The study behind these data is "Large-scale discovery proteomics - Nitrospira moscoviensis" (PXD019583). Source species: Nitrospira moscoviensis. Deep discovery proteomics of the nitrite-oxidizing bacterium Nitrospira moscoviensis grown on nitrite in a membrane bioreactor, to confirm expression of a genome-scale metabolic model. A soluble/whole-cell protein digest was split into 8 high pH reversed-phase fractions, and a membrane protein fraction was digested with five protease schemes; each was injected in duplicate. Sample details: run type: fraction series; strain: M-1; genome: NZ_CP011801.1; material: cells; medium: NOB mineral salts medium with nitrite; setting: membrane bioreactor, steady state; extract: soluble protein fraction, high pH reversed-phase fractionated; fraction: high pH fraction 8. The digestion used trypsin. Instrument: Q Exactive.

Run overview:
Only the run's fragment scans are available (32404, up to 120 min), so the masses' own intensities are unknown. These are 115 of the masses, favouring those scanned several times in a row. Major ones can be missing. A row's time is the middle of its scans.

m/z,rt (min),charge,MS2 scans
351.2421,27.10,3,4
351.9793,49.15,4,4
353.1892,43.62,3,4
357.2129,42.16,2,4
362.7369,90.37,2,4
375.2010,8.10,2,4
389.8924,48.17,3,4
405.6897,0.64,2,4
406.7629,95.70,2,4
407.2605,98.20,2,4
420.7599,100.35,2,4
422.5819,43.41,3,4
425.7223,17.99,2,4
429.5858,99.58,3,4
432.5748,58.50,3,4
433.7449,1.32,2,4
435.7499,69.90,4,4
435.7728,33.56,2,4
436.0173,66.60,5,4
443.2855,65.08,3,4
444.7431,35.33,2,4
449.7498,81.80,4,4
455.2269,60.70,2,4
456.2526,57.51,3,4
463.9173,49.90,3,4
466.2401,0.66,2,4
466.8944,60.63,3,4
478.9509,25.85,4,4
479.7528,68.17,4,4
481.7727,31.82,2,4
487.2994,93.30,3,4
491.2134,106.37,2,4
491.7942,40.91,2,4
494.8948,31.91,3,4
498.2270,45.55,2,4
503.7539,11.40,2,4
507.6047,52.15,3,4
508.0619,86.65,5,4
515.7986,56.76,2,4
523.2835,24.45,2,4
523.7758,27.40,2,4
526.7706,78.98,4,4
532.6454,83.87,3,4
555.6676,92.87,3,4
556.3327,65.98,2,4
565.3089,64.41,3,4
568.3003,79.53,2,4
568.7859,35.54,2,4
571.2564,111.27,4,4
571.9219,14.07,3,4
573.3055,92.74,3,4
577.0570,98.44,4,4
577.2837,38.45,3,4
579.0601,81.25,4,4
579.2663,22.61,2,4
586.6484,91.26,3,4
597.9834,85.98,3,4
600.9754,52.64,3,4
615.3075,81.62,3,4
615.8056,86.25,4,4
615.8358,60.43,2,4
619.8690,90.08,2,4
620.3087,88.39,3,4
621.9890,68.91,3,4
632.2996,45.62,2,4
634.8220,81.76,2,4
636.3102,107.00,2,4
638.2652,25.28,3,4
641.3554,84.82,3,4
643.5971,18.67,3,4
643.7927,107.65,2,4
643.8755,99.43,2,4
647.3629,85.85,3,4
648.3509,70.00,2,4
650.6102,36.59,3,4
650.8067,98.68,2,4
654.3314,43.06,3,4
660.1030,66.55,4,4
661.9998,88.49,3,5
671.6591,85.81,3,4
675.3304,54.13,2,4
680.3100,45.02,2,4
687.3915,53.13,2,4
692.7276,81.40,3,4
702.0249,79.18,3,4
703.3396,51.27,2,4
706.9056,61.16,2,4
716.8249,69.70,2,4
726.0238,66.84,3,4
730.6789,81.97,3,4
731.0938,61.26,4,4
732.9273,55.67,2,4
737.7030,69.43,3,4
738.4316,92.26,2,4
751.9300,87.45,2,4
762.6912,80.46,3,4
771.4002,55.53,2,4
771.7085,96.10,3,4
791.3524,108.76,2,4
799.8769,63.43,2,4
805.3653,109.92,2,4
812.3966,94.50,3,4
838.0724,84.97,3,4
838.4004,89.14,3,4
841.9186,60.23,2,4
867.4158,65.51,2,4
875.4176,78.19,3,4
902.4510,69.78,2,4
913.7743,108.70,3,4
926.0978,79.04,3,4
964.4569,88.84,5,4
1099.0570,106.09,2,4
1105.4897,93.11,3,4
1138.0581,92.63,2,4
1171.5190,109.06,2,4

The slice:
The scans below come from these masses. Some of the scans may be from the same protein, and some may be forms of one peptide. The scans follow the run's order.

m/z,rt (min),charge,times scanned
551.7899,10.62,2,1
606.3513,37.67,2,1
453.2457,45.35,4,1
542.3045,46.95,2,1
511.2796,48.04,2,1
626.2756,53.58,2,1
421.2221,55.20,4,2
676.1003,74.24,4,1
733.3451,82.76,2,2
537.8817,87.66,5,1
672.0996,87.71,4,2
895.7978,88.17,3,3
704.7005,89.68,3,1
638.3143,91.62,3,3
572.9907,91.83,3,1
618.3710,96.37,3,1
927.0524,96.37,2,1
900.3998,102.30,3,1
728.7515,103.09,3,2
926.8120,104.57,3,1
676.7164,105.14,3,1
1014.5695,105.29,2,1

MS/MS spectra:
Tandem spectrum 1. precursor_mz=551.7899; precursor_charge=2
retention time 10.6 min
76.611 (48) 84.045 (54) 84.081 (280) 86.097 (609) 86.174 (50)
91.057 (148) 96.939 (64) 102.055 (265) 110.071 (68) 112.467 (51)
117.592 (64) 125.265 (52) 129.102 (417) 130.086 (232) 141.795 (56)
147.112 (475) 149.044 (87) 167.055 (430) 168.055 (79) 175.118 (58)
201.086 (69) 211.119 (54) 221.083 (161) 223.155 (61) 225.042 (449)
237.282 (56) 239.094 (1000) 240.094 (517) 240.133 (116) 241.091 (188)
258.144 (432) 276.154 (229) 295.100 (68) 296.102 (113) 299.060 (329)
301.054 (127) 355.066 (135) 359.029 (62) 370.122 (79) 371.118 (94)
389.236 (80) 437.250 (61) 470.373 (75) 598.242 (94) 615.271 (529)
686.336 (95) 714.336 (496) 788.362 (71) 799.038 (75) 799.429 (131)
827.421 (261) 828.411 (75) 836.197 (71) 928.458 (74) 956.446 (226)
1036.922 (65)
Leading candidate: RAEEEVIEK (prob. 99%)
Peak labels:
147.112 y1
276.154 y2
389.236 y3
615.271 b5
714.336 b6
827.421 b7
129.102 y1-H2O
130.086 y1-NH3
258.144 y2-H2O
928.458 y8-H2O
211.119 b2-NH3
598.242 b5-NH3
799.429 a7
84.045 imm E-H2O
84.081 imm K-NH3
86.097 imm L/I
102.055 imm E

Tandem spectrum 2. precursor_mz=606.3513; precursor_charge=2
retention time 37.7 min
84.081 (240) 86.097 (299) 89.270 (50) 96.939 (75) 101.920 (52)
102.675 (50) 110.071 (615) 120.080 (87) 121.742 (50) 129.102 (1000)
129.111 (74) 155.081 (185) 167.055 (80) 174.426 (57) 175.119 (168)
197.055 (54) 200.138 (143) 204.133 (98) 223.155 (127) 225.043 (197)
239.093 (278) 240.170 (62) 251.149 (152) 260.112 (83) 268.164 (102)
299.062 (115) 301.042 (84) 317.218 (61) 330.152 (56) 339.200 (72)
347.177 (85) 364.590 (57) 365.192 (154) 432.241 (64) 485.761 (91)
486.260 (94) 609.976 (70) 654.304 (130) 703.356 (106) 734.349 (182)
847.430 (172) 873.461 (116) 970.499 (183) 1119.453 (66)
Leading candidate: KLPGIAAEDIGK (prob. 90%)
Peak labels:
204.133 y2
317.218 y3
432.241 y4
703.356 y7
873.461 y9
485.761 y10^2
129.102 y1-H2O
84.081 imm K-NH3
86.097 imm L/I
486.260 y10^2 M+1

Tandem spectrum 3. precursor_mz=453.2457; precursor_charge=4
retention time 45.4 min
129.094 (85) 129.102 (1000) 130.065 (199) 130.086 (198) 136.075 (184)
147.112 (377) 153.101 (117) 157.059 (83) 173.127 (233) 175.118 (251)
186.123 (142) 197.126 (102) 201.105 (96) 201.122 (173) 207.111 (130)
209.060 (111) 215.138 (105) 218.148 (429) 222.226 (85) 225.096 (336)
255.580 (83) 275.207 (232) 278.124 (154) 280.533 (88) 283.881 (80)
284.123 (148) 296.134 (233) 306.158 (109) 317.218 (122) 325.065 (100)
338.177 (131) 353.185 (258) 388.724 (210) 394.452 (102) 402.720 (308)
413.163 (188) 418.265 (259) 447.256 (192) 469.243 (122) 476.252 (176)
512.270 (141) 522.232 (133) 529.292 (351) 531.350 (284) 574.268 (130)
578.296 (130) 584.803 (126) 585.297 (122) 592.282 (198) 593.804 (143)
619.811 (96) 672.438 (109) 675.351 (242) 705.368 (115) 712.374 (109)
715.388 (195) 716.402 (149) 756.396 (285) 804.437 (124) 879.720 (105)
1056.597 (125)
Leading candidate: KGPDGHLVFALPMGDKK (prob. 99%)
Peak labels:
147.112 y1
275.207 y2
447.256 y4
578.296 y5
675.351 y6
338.177 y6^2
186.123 b2
592.282 b6
705.368 b7
353.185 b7^2
804.437 b8
402.720 b8^2
476.252 b9^2
129.102 y1-H2O
130.086 y1-NH3
574.268 b6-H2O
Further peaks fit a co-eluting peptide: LGKPADEILTVAK (3+, m/z 452.27): y2 218.148, y3 317.218, y4 418.265, y5 531.350, y10 1056.597

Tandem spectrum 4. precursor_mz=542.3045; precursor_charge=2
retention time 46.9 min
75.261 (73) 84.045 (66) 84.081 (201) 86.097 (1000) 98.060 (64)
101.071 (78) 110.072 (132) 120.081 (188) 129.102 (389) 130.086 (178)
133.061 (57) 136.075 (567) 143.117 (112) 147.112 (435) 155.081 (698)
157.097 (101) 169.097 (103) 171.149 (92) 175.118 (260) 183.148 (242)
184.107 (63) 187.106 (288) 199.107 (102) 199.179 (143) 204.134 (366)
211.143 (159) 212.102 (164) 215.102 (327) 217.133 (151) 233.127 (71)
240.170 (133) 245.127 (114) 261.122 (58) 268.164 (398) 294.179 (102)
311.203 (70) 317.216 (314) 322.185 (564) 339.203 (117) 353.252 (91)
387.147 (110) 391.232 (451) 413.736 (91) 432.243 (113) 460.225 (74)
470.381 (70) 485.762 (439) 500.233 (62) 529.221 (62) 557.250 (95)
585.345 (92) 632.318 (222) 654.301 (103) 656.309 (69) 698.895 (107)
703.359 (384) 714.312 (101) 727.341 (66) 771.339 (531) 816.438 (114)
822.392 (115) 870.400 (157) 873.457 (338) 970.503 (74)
Relative to scan 2, this peptide measures about 128.09 Da lighter. The peaks in common include that scan's y2, y3, y4, y7, y9 and y10^2.
Leading candidate: LPGIAAEDIGK (prob. 99%)
Peak labels:
147.112 y1
204.134 y2
317.216 y3
432.243 y4
632.318 y6
703.359 y7
816.438 y8
873.457 y9
970.503 y10
485.762 y10^2
211.143 b2
268.164 b3
129.102 y1-H2O
130.086 y1-NH3
187.106 y2-NH3
183.148 a2
240.170 a3
155.081 int(PG)
339.203 int(PGIA)
387.147 int(AAED)
84.045 imm E-H2O
84.081 imm K-NH3
86.097 imm L/I

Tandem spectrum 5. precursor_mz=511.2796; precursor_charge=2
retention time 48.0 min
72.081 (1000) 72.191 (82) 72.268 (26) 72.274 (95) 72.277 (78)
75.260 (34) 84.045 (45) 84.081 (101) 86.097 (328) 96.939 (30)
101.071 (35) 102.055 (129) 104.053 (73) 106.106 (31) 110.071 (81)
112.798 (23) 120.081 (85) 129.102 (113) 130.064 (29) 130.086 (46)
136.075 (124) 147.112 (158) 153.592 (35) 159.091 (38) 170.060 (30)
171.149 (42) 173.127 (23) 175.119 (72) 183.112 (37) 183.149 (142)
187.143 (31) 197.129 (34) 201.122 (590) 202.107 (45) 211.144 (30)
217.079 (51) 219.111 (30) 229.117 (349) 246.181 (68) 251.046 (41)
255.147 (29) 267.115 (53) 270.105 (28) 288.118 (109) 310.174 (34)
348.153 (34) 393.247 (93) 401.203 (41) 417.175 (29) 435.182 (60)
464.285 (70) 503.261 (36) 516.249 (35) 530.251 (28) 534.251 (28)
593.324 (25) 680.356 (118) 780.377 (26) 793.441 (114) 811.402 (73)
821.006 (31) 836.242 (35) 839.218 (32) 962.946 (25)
Leading candidate: VELSEAFVK (prob. 99%)
Peak labels:
147.112 y1
246.181 y2
393.247 y3
464.285 y4
593.324 y5
680.356 y6
793.441 y7
229.117 b2
129.102 y1-H2O
130.086 y1-NH3
201.122 a2
217.079 int(SE)
219.111 int(AF)
270.105 int(SEA-H2O)
288.118 int(SEA)
348.153 int(EAF)
401.203 int(LSEA)
435.182 int(SEAF)
72.081 imm V
84.045 imm E-H2O
84.081 imm K-NH3
86.097 imm L/I
102.055 imm E
120.081 imm F

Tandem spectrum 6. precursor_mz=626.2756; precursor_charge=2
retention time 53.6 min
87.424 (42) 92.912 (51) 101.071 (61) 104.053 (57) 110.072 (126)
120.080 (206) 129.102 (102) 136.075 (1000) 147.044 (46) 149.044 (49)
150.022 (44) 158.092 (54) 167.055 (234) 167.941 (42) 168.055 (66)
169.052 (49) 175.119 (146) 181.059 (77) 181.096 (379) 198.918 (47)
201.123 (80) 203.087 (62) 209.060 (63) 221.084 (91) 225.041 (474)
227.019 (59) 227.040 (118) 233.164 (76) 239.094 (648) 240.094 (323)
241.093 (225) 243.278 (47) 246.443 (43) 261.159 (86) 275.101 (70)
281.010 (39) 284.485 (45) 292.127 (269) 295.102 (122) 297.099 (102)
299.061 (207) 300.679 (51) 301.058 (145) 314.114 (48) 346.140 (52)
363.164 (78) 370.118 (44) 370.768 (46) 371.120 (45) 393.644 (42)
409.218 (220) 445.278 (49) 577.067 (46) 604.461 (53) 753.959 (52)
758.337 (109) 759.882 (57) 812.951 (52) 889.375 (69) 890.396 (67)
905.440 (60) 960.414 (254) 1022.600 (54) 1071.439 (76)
Leading candidate: YQAMSFDAYR (prob. 99%)
Peak labels:
175.119 y1
409.218 y3
758.337 y6
889.375 y7
960.414 y8
292.127 b2
363.164 b3
158.092 y1-NH3
1071.439 y9-NH3
275.101 b2-NH3
346.140 b3-NH3
101.071 imm Q
104.053 imm M
120.080 imm F
136.075 imm Y

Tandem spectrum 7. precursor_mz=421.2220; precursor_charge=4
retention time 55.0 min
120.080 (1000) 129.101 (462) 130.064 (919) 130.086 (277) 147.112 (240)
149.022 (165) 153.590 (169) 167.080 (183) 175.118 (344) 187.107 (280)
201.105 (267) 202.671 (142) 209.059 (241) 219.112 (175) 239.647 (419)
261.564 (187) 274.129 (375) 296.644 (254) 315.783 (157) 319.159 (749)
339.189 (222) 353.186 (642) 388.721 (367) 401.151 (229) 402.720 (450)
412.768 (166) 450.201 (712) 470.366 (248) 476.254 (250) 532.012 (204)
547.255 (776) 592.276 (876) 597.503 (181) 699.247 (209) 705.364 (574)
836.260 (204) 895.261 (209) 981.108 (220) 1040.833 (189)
Compared with scan 3, this peptide measures about 128.09 Da lighter. Shared peaks include scan 3's b6, b7, b7^2, b8^2, b9^2 and y1. Shifted by that mass, divided by the ion's charge: that scan's y4 to 319.159 (y3 here), y5 to 450.201 (y4 here), y6 to 547.255 (y5 here), y6^2 to 274.129 (y5^2 here).
Leading candidate: KGPDGHLVFALPMGDK (prob. 99%)
Peak labels:
147.112 y1
319.159 y3
450.201 y4
547.255 y5
274.129 y5^2
592.276 b6
296.644 b6^2
705.364 b7
353.186 b7^2
402.720 b8^2
476.254 b9^2
129.101 y1-H2O
130.086 y1-NH3
219.112 b5-H2O^2
120.080 imm F

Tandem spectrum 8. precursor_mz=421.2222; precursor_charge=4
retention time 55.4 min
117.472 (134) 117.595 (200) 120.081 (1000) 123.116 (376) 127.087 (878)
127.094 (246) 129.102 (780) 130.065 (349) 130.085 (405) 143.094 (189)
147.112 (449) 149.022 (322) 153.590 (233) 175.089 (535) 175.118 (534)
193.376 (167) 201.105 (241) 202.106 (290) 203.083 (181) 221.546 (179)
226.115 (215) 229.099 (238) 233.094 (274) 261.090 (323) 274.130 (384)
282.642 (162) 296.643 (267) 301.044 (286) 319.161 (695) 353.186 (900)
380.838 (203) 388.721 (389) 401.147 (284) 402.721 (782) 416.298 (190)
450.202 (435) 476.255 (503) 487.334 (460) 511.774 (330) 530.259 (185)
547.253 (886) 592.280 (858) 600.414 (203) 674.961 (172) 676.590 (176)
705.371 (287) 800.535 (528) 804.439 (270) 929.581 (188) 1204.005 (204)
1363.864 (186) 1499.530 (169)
Same precursor as scan 7 and at about the same time. Shared peaks include scan 7's b7^2, b8^2, b9^2, y1, y3, y4, y5 and y5^2.
Leading candidate: KGPDGHLVFALPMGDK (prob. 99%)
Peak labels:
147.112 y1
319.161 y3
450.202 y4
547.253 y5
274.130 y5^2
592.280 b6
296.643 b6^2
705.371 b7
353.186 b7^2
804.439 b8
402.721 b8^2
476.255 b9^2
511.774 b10^2
129.102 y1-H2O
130.085 y1-NH3
201.105 int(PM-CO)
229.099 int(PM)
401.147 int(PMGD)
120.081 imm F
Further peaks fit a co-eluting peptide: AMMESLLAIKR (3+, m/z 421.57): y1 175.118, b2 203.083, y3 416.298, y4 487.334, y5 600.414, y7 800.535, y8 929.581

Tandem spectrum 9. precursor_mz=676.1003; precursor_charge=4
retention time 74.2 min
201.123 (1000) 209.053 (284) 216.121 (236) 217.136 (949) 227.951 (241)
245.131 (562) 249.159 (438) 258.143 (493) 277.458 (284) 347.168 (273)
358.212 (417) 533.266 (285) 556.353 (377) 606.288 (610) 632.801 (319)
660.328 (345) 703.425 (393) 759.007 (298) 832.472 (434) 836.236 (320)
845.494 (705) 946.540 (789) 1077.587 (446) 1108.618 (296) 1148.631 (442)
Leading candidate: TVGIVGEHLTGAEM[Oxidation]AAAMTAAFGKPVR (prob. 90%)
Peak labels:
556.353 y5
703.425 y6
845.494 y8
946.540 y9
1077.587 y10
1148.631 y11
201.123 b2
258.143 b3
347.168 int(AAFG)

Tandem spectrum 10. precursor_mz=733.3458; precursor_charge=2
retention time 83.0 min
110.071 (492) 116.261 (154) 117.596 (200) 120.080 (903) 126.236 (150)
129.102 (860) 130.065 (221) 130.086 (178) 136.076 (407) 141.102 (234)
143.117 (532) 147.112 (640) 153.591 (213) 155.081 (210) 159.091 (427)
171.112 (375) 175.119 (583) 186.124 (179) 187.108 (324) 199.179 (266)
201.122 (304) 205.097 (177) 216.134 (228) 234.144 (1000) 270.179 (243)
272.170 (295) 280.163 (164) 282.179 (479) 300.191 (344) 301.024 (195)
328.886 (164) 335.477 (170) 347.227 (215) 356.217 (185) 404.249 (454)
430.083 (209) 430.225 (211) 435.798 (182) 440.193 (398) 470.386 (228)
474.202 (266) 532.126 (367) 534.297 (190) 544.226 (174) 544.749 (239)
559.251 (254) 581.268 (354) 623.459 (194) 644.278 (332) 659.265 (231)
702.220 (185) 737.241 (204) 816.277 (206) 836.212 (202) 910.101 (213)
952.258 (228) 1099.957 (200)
Leading candidate: not identified

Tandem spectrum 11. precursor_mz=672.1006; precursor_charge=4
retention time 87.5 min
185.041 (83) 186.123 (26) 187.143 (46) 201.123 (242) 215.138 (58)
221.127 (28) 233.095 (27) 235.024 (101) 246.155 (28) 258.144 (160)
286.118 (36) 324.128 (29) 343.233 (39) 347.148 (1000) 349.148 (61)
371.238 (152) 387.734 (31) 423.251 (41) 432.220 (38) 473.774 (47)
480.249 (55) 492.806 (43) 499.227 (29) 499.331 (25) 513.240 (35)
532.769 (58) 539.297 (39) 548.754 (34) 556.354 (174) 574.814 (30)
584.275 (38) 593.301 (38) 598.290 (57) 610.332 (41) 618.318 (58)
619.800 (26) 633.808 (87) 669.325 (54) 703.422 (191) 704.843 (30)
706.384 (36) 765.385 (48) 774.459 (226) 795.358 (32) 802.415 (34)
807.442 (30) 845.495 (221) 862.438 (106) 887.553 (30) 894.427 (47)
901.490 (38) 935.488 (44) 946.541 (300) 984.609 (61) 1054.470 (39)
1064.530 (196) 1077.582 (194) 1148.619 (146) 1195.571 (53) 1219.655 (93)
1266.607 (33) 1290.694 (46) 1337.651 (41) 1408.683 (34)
Against scan 9, the neutral mass is about 16.00 Da lighter. Shared peaks include that scan's b2, b3, y5, y6, y8, y9, y10 and y11.
Leading candidate: TVGIVGEHLTGAEMAAAMTAAFGKPVR (prob. 99%)
Peak labels:
371.238 y3
186.123 y3^2
499.331 y4
556.354 y5
703.422 y6
774.459 y7
387.734 y7^2
845.495 y8
423.251 y8^2
946.541 y9
473.774 y9^2
1077.582 y10
539.297 y10^2
1148.619 y11
574.814 y11^2
1219.655 y12
610.332 y12^2
1290.694 y13
201.123 b2
258.144 b3
187.143 int(LT-CO)
215.138 int(LT)
233.095 int(MT)
324.128 int(GEH)

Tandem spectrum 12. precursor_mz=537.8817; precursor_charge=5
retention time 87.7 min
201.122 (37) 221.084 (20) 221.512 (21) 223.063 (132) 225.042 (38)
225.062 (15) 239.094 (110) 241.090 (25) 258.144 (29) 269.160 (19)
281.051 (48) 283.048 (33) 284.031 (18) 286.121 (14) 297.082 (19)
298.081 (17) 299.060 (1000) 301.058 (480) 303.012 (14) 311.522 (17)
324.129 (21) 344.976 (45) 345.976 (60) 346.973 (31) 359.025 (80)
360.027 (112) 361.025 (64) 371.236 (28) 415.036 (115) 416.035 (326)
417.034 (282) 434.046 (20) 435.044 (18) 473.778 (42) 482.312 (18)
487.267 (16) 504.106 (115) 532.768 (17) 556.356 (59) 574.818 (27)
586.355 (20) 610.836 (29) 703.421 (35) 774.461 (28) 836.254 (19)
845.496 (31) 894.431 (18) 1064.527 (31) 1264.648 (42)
The same neutral mass as scan 11, at another charge and at about the same time. Recurring here: that scan's b3, y3, y5, y6, y7, y8, y9^2 and y11^2.
Leading candidate: TVGIVGEHLTGAEMAAAMTAAFGKPVR (prob. 90%)
Peak labels:
371.236 y3
556.356 y5
703.421 y6
774.461 y7
845.496 y8
473.778 y9^2
574.818 y11^2
201.122 b2
258.144 b3
1264.648 b13
482.312 y4-NH3

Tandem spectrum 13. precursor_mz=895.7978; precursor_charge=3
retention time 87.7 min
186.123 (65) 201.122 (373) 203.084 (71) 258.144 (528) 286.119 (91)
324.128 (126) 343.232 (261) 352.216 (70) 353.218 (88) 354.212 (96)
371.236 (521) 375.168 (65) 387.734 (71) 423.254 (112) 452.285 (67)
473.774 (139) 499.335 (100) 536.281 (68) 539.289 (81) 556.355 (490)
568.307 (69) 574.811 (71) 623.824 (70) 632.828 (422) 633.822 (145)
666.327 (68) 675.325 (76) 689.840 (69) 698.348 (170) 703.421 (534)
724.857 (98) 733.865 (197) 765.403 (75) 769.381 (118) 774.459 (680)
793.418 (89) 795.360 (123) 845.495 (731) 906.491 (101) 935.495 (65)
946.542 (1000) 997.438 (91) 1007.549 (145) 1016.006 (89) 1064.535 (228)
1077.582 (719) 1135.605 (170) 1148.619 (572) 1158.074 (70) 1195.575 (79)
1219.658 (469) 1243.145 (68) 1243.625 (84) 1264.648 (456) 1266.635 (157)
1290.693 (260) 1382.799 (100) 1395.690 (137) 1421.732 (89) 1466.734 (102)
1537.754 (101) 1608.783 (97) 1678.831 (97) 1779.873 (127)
Same neutral mass as scan 12, at another charge and at about the same time. Shared peaks include that scan's b3, b13, y5, y6, y7, y8, y9^2 and y11^2.
Leading candidate: TVGIVGEHLTGAEMAAAMTAAFGKPVR (prob. 99%)
Peak labels:
186.123 y3^2
499.335 y4
556.355 y5
703.421 y6
352.216 y6^2
774.459 y7
387.734 y7^2
845.495 y8
423.254 y8^2
946.542 y9
473.774 y9^2
1077.582 y10
1148.619 y11
574.811 y11^2
1219.658 y12
1290.693 y13
1421.732 y14
1678.831 y17
1779.873 y18
201.122 b2
258.144 b3
793.418 b8
1007.549 b10
1135.605 b12
568.307 b12^2
1264.648 b13
632.828 b13^2
1395.690 b14
698.348 b14^2
1466.734 b15
733.865 b15^2
1537.754 b16
769.381 b16^2
1158.074 b24^2
354.212 y3-NH3
353.218 b4-H2O
452.285 b5-H2O
623.824 b13-H2O^2
724.857 b15-H2O^2
203.084 int(MA)
324.128 int(GEH)
375.168 int(AAMT)

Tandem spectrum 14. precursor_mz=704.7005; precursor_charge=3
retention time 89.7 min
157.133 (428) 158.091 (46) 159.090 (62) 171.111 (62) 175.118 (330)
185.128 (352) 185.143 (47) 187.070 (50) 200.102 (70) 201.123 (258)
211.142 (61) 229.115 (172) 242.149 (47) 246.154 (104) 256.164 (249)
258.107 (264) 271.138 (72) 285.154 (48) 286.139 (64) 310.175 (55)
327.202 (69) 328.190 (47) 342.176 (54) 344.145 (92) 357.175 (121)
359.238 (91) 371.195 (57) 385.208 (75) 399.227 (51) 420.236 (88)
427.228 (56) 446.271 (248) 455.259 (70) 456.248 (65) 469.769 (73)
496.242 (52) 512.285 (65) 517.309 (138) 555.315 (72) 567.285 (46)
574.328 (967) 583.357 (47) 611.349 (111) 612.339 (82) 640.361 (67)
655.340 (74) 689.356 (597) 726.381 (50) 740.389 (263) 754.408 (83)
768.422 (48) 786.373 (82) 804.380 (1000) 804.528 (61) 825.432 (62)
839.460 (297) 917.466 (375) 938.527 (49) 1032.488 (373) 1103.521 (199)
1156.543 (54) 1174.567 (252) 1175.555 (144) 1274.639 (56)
Leading candidate: ALAAQGVEVVAADLDDGASLAR (prob. 99%)
Peak labels:
175.118 y1
246.154 y2
359.238 y3
446.271 y4
517.309 y5
574.328 y6
689.356 y7
804.380 y8
917.466 y9
1032.488 y10
1103.521 y11
1174.567 y12
185.128 b2
256.164 b3
327.202 b4
455.259 b5
512.285 b6
611.349 b7
740.389 b8
839.460 b9
938.527 b10
158.091 y1-NH3
786.373 y8-H2O
1156.543 y12-H2O
157.133 a2
583.357 a7
171.111 int(VA)
187.070 int(AD)
200.102 int(AQ)
201.123 int(SL)
229.115 int(VE)
242.149 int(VAA)
258.107 int(AAD)
271.138 int(AAQ)
285.154 int(QGV)
286.139 int(GVE)
344.145 int(DLD)
357.175 int(VAAD)
385.208 int(GVEV)

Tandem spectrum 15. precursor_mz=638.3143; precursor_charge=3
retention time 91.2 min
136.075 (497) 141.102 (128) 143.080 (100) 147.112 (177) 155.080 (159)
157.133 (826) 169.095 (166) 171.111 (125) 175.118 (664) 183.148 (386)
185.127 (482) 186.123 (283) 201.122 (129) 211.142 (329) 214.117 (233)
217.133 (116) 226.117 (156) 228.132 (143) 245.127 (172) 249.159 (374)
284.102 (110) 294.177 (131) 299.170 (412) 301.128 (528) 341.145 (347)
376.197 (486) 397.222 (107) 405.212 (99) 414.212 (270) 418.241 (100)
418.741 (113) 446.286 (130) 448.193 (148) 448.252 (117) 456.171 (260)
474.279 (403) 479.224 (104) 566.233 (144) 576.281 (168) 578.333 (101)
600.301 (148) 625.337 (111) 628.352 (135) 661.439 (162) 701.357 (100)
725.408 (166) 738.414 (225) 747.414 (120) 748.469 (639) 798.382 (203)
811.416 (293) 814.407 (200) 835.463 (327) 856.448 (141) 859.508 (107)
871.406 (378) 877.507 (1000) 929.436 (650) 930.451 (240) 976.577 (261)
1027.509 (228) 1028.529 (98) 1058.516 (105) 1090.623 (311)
Leading candidate: RLGFPGADDLGNMFQFK (prob. 90%)
Peak labels:
147.112 y1
294.177 y2
871.406 y7
474.279 b4
628.352 b6
814.407 b8
929.436 b9
405.212 y3-NH3
446.286 a4
Further peaks fit a co-eluting peptide: ALNVESFLIIR (2+, m/z 637.87): y1 175.118, b2 185.127, b3 299.170, y6 748.469, y7 877.507, y8 976.577, y9 1090.623

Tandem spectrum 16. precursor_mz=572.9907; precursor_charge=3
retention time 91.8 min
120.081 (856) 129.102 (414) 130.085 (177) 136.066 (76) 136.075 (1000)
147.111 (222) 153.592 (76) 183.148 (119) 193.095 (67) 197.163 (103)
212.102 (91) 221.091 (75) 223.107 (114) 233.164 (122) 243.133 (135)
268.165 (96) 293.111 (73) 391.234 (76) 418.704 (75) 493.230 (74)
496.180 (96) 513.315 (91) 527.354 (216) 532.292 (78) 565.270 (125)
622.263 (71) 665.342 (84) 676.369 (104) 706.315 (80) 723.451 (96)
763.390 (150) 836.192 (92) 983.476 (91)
Leading candidate: none found

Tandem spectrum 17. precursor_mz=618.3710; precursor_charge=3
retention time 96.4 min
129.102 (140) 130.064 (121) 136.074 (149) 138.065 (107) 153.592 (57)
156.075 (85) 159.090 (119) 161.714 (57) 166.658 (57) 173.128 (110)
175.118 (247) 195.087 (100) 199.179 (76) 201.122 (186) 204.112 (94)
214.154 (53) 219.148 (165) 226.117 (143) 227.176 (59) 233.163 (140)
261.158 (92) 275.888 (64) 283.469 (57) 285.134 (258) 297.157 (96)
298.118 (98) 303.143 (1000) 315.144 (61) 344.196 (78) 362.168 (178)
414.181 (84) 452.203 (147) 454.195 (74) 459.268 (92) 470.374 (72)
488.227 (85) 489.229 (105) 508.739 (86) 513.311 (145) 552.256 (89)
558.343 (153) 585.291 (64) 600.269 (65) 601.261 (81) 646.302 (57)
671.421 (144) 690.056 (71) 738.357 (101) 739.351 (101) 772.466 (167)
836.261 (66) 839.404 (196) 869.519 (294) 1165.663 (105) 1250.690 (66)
Leading candidate: LFTVILPGAAPTIVNGLR at M+1 (prob. 90%)
Peak labels:
175.118 y1
459.268 y4
558.343 y5
671.421 y6
772.466 y7
869.519 y8
1165.663 y12
261.158 b2
344.196 b3-H2O
233.163 a2
226.117 int(PGA)
297.157 int(PGAA)

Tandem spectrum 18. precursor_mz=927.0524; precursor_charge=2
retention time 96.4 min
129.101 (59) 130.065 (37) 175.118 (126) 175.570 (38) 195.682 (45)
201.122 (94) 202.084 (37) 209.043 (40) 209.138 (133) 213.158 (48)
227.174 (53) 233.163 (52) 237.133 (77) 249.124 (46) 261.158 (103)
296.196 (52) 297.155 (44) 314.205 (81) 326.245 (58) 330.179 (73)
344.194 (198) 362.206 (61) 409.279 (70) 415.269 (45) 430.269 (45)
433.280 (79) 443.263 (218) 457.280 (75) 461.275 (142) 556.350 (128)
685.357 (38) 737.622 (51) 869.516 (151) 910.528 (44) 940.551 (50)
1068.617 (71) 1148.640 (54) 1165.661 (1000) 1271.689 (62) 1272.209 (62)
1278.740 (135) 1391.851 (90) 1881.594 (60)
Leading candidate: LFTVILPGAAPTIVNGLR at M+1 (prob. 99%)
Peak labels:
175.118 y1
869.516 y8
940.551 y9
1068.617 y11
1165.661 y12
1278.740 y13
261.158 b2
362.206 b3
461.275 b4
1148.640 y12-NH3
344.194 b3-H2O
443.263 b4-H2O
556.350 b5-H2O
233.163 a2
433.280 a4
201.122 int(TV)
213.158 int(VI)
227.174 int(IL)
249.124 int(FT)
296.196 int(TVI-H2O)
297.155 int(PGAA)
314.205 int(TVI)
326.245 int(VIL)

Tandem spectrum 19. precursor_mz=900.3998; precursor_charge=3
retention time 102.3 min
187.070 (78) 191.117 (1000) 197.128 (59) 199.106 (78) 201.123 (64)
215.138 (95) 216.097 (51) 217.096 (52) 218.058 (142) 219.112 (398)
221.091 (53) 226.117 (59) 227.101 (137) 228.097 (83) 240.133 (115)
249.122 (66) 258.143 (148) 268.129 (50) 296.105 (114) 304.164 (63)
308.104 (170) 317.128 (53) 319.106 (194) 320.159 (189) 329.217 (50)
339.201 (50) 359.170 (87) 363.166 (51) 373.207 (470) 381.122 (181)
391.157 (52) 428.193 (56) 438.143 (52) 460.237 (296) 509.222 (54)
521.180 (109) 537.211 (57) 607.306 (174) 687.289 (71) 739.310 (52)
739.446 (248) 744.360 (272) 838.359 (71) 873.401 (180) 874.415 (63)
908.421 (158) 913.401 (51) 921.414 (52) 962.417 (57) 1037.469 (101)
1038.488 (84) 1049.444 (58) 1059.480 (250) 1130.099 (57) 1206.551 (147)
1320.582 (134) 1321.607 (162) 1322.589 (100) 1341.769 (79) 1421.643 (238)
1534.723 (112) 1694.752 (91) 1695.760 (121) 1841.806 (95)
Leading candidate: AFTGC[Carbamidomethyl]YGVFC[Carbamidomethyl]LTNFWEHFSPEK at M+2 (prob. 99%)
Peak labels:
373.207 y3
460.237 y4
607.306 y5
744.360 y6
873.401 y7
1059.480 y8
1206.551 y9
1320.582 y10
1421.643 y11
1534.723 y12
1694.752 y13
1841.806 y14
921.414 y14^2
219.112 b2
320.159 b3
537.211 b5
258.143 y2-H2O
359.170 b4-H2O
838.359 b8-H2O
191.117 a2
197.128 int(LT-H2O)
199.106 int(PE-CO)
215.138 int(LT)
216.097 int(TN)
218.058 int(GC[Carbamidomethyl])
221.091 int(YG)
227.101 int(PE)
249.122 int(FT)
304.164 int(GVF)
308.104 int(FC[Carbamidomethyl])
319.106 int(TGC[Carbamidomethyl])
363.166 int(TNF)
381.122 int(GC[Carbamidomethyl]Y)
438.143 int(GC[Carbamidomethyl]YG)
1695.760 y13 M+1

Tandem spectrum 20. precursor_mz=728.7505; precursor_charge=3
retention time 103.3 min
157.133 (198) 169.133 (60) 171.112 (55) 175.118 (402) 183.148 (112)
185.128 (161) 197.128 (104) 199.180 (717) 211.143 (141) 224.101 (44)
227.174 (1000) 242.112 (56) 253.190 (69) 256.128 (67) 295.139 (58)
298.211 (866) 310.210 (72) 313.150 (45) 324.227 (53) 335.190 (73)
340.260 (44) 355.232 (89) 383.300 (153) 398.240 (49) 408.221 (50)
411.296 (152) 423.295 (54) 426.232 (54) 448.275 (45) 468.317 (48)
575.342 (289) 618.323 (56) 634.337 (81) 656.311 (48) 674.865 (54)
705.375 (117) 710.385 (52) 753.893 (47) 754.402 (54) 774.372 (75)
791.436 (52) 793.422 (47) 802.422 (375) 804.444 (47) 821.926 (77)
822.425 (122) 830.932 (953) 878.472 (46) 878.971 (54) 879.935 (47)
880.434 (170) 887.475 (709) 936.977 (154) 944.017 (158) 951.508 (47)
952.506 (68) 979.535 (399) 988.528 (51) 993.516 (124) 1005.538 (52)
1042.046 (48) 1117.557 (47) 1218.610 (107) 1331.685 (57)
Leading candidate: LLAIIGPSALTETLTDMLRR (prob. 99%)
Peak labels:
175.118 y1
575.342 y4
1005.538 y8
618.323 y10^2
674.865 y11^2
710.385 y12^2
753.893 y13^2
802.422 y14^2
830.932 y15^2
887.475 y16^2
944.017 y17^2
979.535 y18^2
227.174 b2
298.211 b3
411.296 b4
988.528 y8-NH3
1117.557 y9-NH3
1218.610 y10-NH3
1331.685 y11-NH3
793.422 y14-H2O^2
821.926 y15-H2O^2
822.425 y15-NH3^2
878.472 y16-H2O^2
199.180 a2
383.300 a4
157.133 int(LA-CO)
171.112 int(IG)
185.128 int(LA)
224.101 int(GPS-H2O)
242.112 int(GPS)
256.128 int(PSA)
313.150 int(GPSA)
355.232 int(AIIG)
878.971 y16-H2O^2 M+1

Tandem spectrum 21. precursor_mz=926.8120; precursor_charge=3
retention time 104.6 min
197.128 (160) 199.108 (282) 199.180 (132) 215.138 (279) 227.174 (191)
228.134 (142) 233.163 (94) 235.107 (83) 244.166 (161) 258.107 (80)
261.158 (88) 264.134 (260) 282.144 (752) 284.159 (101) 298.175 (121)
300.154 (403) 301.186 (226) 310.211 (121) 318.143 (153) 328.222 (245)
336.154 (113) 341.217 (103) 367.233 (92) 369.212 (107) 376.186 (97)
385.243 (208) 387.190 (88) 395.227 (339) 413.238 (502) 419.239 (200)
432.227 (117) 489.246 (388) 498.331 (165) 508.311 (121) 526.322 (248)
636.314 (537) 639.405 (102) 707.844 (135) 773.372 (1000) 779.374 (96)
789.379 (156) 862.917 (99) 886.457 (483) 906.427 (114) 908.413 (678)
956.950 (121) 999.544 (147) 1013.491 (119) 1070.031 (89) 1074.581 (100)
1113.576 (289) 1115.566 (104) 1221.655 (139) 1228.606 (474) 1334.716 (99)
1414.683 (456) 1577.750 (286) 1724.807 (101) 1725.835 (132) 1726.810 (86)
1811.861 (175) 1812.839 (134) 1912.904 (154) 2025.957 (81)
Leading candidate: AGVPTTLLLTSFYWDNLIHFGMGPK (prob. 99%)
Peak labels:
244.166 y2
301.186 y3
432.227 y4
489.246 y5
636.314 y6
773.372 y7
387.190 y7^2
886.457 y8
999.544 y9
1113.576 y10
1228.606 y11
1414.683 y12
707.844 y12^2
1577.750 y13
789.379 y13^2
1724.807 y14
862.917 y14^2
1811.861 y15
906.427 y15^2
1912.904 y16
956.950 y16^2
2025.957 y17
1013.491 y17^2
1070.031 y18^2
228.134 b3
284.159 y3-NH3
197.128 int(VP)
199.108 int(PT)
199.180 int(LL-CO)
215.138 int(TL)
227.174 int(LL)
235.107 int(SF)
282.144 int(PTT-H2O)
298.175 int(VPT)
300.154 int(PTT)
310.211 int(TLL-H2O)
318.143 int(TSF-H2O)
328.222 int(TLL)
336.154 int(TSF)
341.217 int(NLI)
413.238 int(PTTL)
526.322 int(PTTLL)
639.405 int(PTTLLL)

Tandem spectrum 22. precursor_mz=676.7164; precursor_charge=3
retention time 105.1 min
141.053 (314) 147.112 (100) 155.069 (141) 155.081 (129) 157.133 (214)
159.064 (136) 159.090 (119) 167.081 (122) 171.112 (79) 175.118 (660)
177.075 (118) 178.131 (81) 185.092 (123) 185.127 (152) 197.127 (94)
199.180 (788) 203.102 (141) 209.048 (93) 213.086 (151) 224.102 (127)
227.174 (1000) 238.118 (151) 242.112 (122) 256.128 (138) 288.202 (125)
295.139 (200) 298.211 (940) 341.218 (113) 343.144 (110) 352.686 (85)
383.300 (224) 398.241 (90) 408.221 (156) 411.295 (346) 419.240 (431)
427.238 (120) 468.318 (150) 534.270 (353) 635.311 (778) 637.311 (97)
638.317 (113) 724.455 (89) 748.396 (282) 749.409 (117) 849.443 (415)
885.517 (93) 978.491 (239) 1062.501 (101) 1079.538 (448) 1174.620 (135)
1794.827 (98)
Against scan 20, this peptide measures about 156.10 Da lighter. Recurring here: scan 20's b2, b3, b4 and y1. Moved by the same mass: that scan's y4 to 419.240 (y3 here), y8 to 849.443 (y7 here).
Leading candidate: LLAIIGPSALTETLTDMLR (prob. 99%)
Peak labels:
175.118 y1
288.202 y2
419.240 y3
534.270 y4
635.311 y5
748.396 y6
849.443 y7
978.491 y8
1079.538 y9
227.174 b2
298.211 b3
411.295 b4
1062.501 y9-NH3
1174.620 y10-H2O
199.180 a2
383.300 a4
155.081 int(GP)
157.133 int(LA-CO)
167.081 int(PS-H2O)
171.112 int(IG)
185.092 int(PS)
185.127 int(LA)
224.102 int(GPS-H2O)
238.118 int(PSA-H2O)
242.112 int(GPS)
256.128 int(PSA)

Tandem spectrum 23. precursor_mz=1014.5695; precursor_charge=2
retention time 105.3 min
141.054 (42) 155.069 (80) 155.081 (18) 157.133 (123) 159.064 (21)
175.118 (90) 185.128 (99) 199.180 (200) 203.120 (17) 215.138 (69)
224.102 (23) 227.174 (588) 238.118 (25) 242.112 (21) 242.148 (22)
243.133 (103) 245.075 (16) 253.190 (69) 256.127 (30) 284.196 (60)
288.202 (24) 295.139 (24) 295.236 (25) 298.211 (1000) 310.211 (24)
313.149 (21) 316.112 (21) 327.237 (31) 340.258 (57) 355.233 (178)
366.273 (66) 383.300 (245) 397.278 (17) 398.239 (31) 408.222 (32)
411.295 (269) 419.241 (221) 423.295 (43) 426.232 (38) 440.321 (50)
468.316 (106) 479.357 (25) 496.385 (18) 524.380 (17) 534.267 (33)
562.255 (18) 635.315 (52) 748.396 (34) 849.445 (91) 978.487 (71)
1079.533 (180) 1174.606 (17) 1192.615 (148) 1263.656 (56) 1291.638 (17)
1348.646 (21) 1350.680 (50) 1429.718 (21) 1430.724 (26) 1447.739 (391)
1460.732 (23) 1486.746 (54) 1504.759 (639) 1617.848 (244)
Same neutral mass as scan 22, in a different charge state and at about the same time. The peaks in common include scan 22's y2, y3, y4, y5, y6, y7, y8 and y9.
Leading candidate: LLAIIGPSALTETLTDMLR (prob. 99%)
Peak labels:
175.118 y1
288.202 y2
419.241 y3
534.267 y4
635.315 y5
748.396 y6
849.445 y7
978.487 y8
1079.533 y9
1192.615 y10
1263.656 y11
1350.680 y12
1447.739 y13
1504.759 y14
1617.848 y15
227.174 b2
298.211 b3
411.295 b4
524.380 b5
1174.606 y10-H2O
1429.718 y13-H2O
1430.724 y13-NH3
1486.746 y14-H2O
199.180 a2
383.300 a4
496.385 a5
155.081 int(GP)
157.133 int(LA-CO)
185.128 int(LA)
215.138 int(LT)
224.102 int(GPS-H2O)
238.118 int(PSA-H2O)
242.112 int(GPS)
256.127 int(PSA)
284.196 int(IIG)
313.149 int(GPSA)
355.233 int(AIIG)

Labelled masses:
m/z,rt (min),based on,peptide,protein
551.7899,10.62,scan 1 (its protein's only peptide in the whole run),RAEEEVIEK,Gas vesicle protein (A0A0K2GH95) (rests on one peptide)
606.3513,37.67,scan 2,KLPGIAAEDIGK,NMRAL
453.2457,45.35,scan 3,KGPDGHLVFALPMGDKK,NMRAL
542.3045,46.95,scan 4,LPGIAAEDIGK,NMRAL
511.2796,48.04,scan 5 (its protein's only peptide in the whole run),VELSEAFVK,nrtB (rests on one peptide)
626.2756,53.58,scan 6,YQAMSFDAYR,NMRAL
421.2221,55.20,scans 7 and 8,KGPDGHLVFALPMGDK,NMRAL
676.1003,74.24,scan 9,TVGIVGEHLTGAEM[Oxidation]AAAMTAAFGKPVR,NMRAL
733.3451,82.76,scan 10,unlabelled,-
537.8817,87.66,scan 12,TVGIVGEHLTGAEMAAAMTAAFGKPVR,NMRAL
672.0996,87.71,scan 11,TVGIVGEHLTGAEMAAAMTAAFGKPVR,NMRAL
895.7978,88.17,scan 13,TVGIVGEHLTGAEMAAAMTAAFGKPVR,NMRAL
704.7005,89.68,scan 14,ALAAQGVEVVAADLDDGASLAR,NMRAL
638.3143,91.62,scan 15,RLGFPGADDLGNMFQFK,NMRAL
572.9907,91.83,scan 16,unlabelled,-
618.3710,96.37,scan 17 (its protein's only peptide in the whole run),LFTVILPGAAPTIVNGLR at M+1,nrtB (rests on one peptide)
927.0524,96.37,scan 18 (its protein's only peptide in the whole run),LFTVILPGAAPTIVNGLR at M+1,nrtB (rests on one peptide)
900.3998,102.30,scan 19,AFTGC[Carbamidomethyl]YGVFC[Carbamidomethyl]LTNFWEHFSPEK at M+2,NMRAL
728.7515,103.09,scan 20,LLAIIGPSALTETLTDMLRR,Nitrogen regulatory protein P-II (A0A0K2GFK0)
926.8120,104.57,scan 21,AGVPTTLLLTSFYWDNLIHFGMGPK,NMRAL
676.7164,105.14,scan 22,LLAIIGPSALTETLTDMLR,Nitrogen regulatory protein P-II (A0A0K2GFK0)
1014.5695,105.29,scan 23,LLAIIGPSALTETLTDMLR,Nitrogen regulatory protein P-II (A0A0K2GFK0)

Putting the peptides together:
- Scans 2, 3, 4, 6, 7, 8, 9, 11, 12, 13, 14, 15, 19 and 21: 10 peptides of NmrA-like family domain-containing protein 1 (NMRAL, A0A0K2GHQ7). These scans cover residues 48-91, 155-207 and 223-276 of its 316 residues.
- Scans 5, 17 and 18: 2 peptides of Nitrate ABC transporter, integral membrane subunit (Modular protein) (nrtB, A0A0K2G9T2). These scans cover residues 114-122 and 241-258 of its 325 residues.
- Scans 20, 22 and 23: 2 peptides of Nitrogen regulatory protein P-II (NITMOv2_2972, A0A0K2GFK0). These scans cover residues 9-28 of its 99 residues.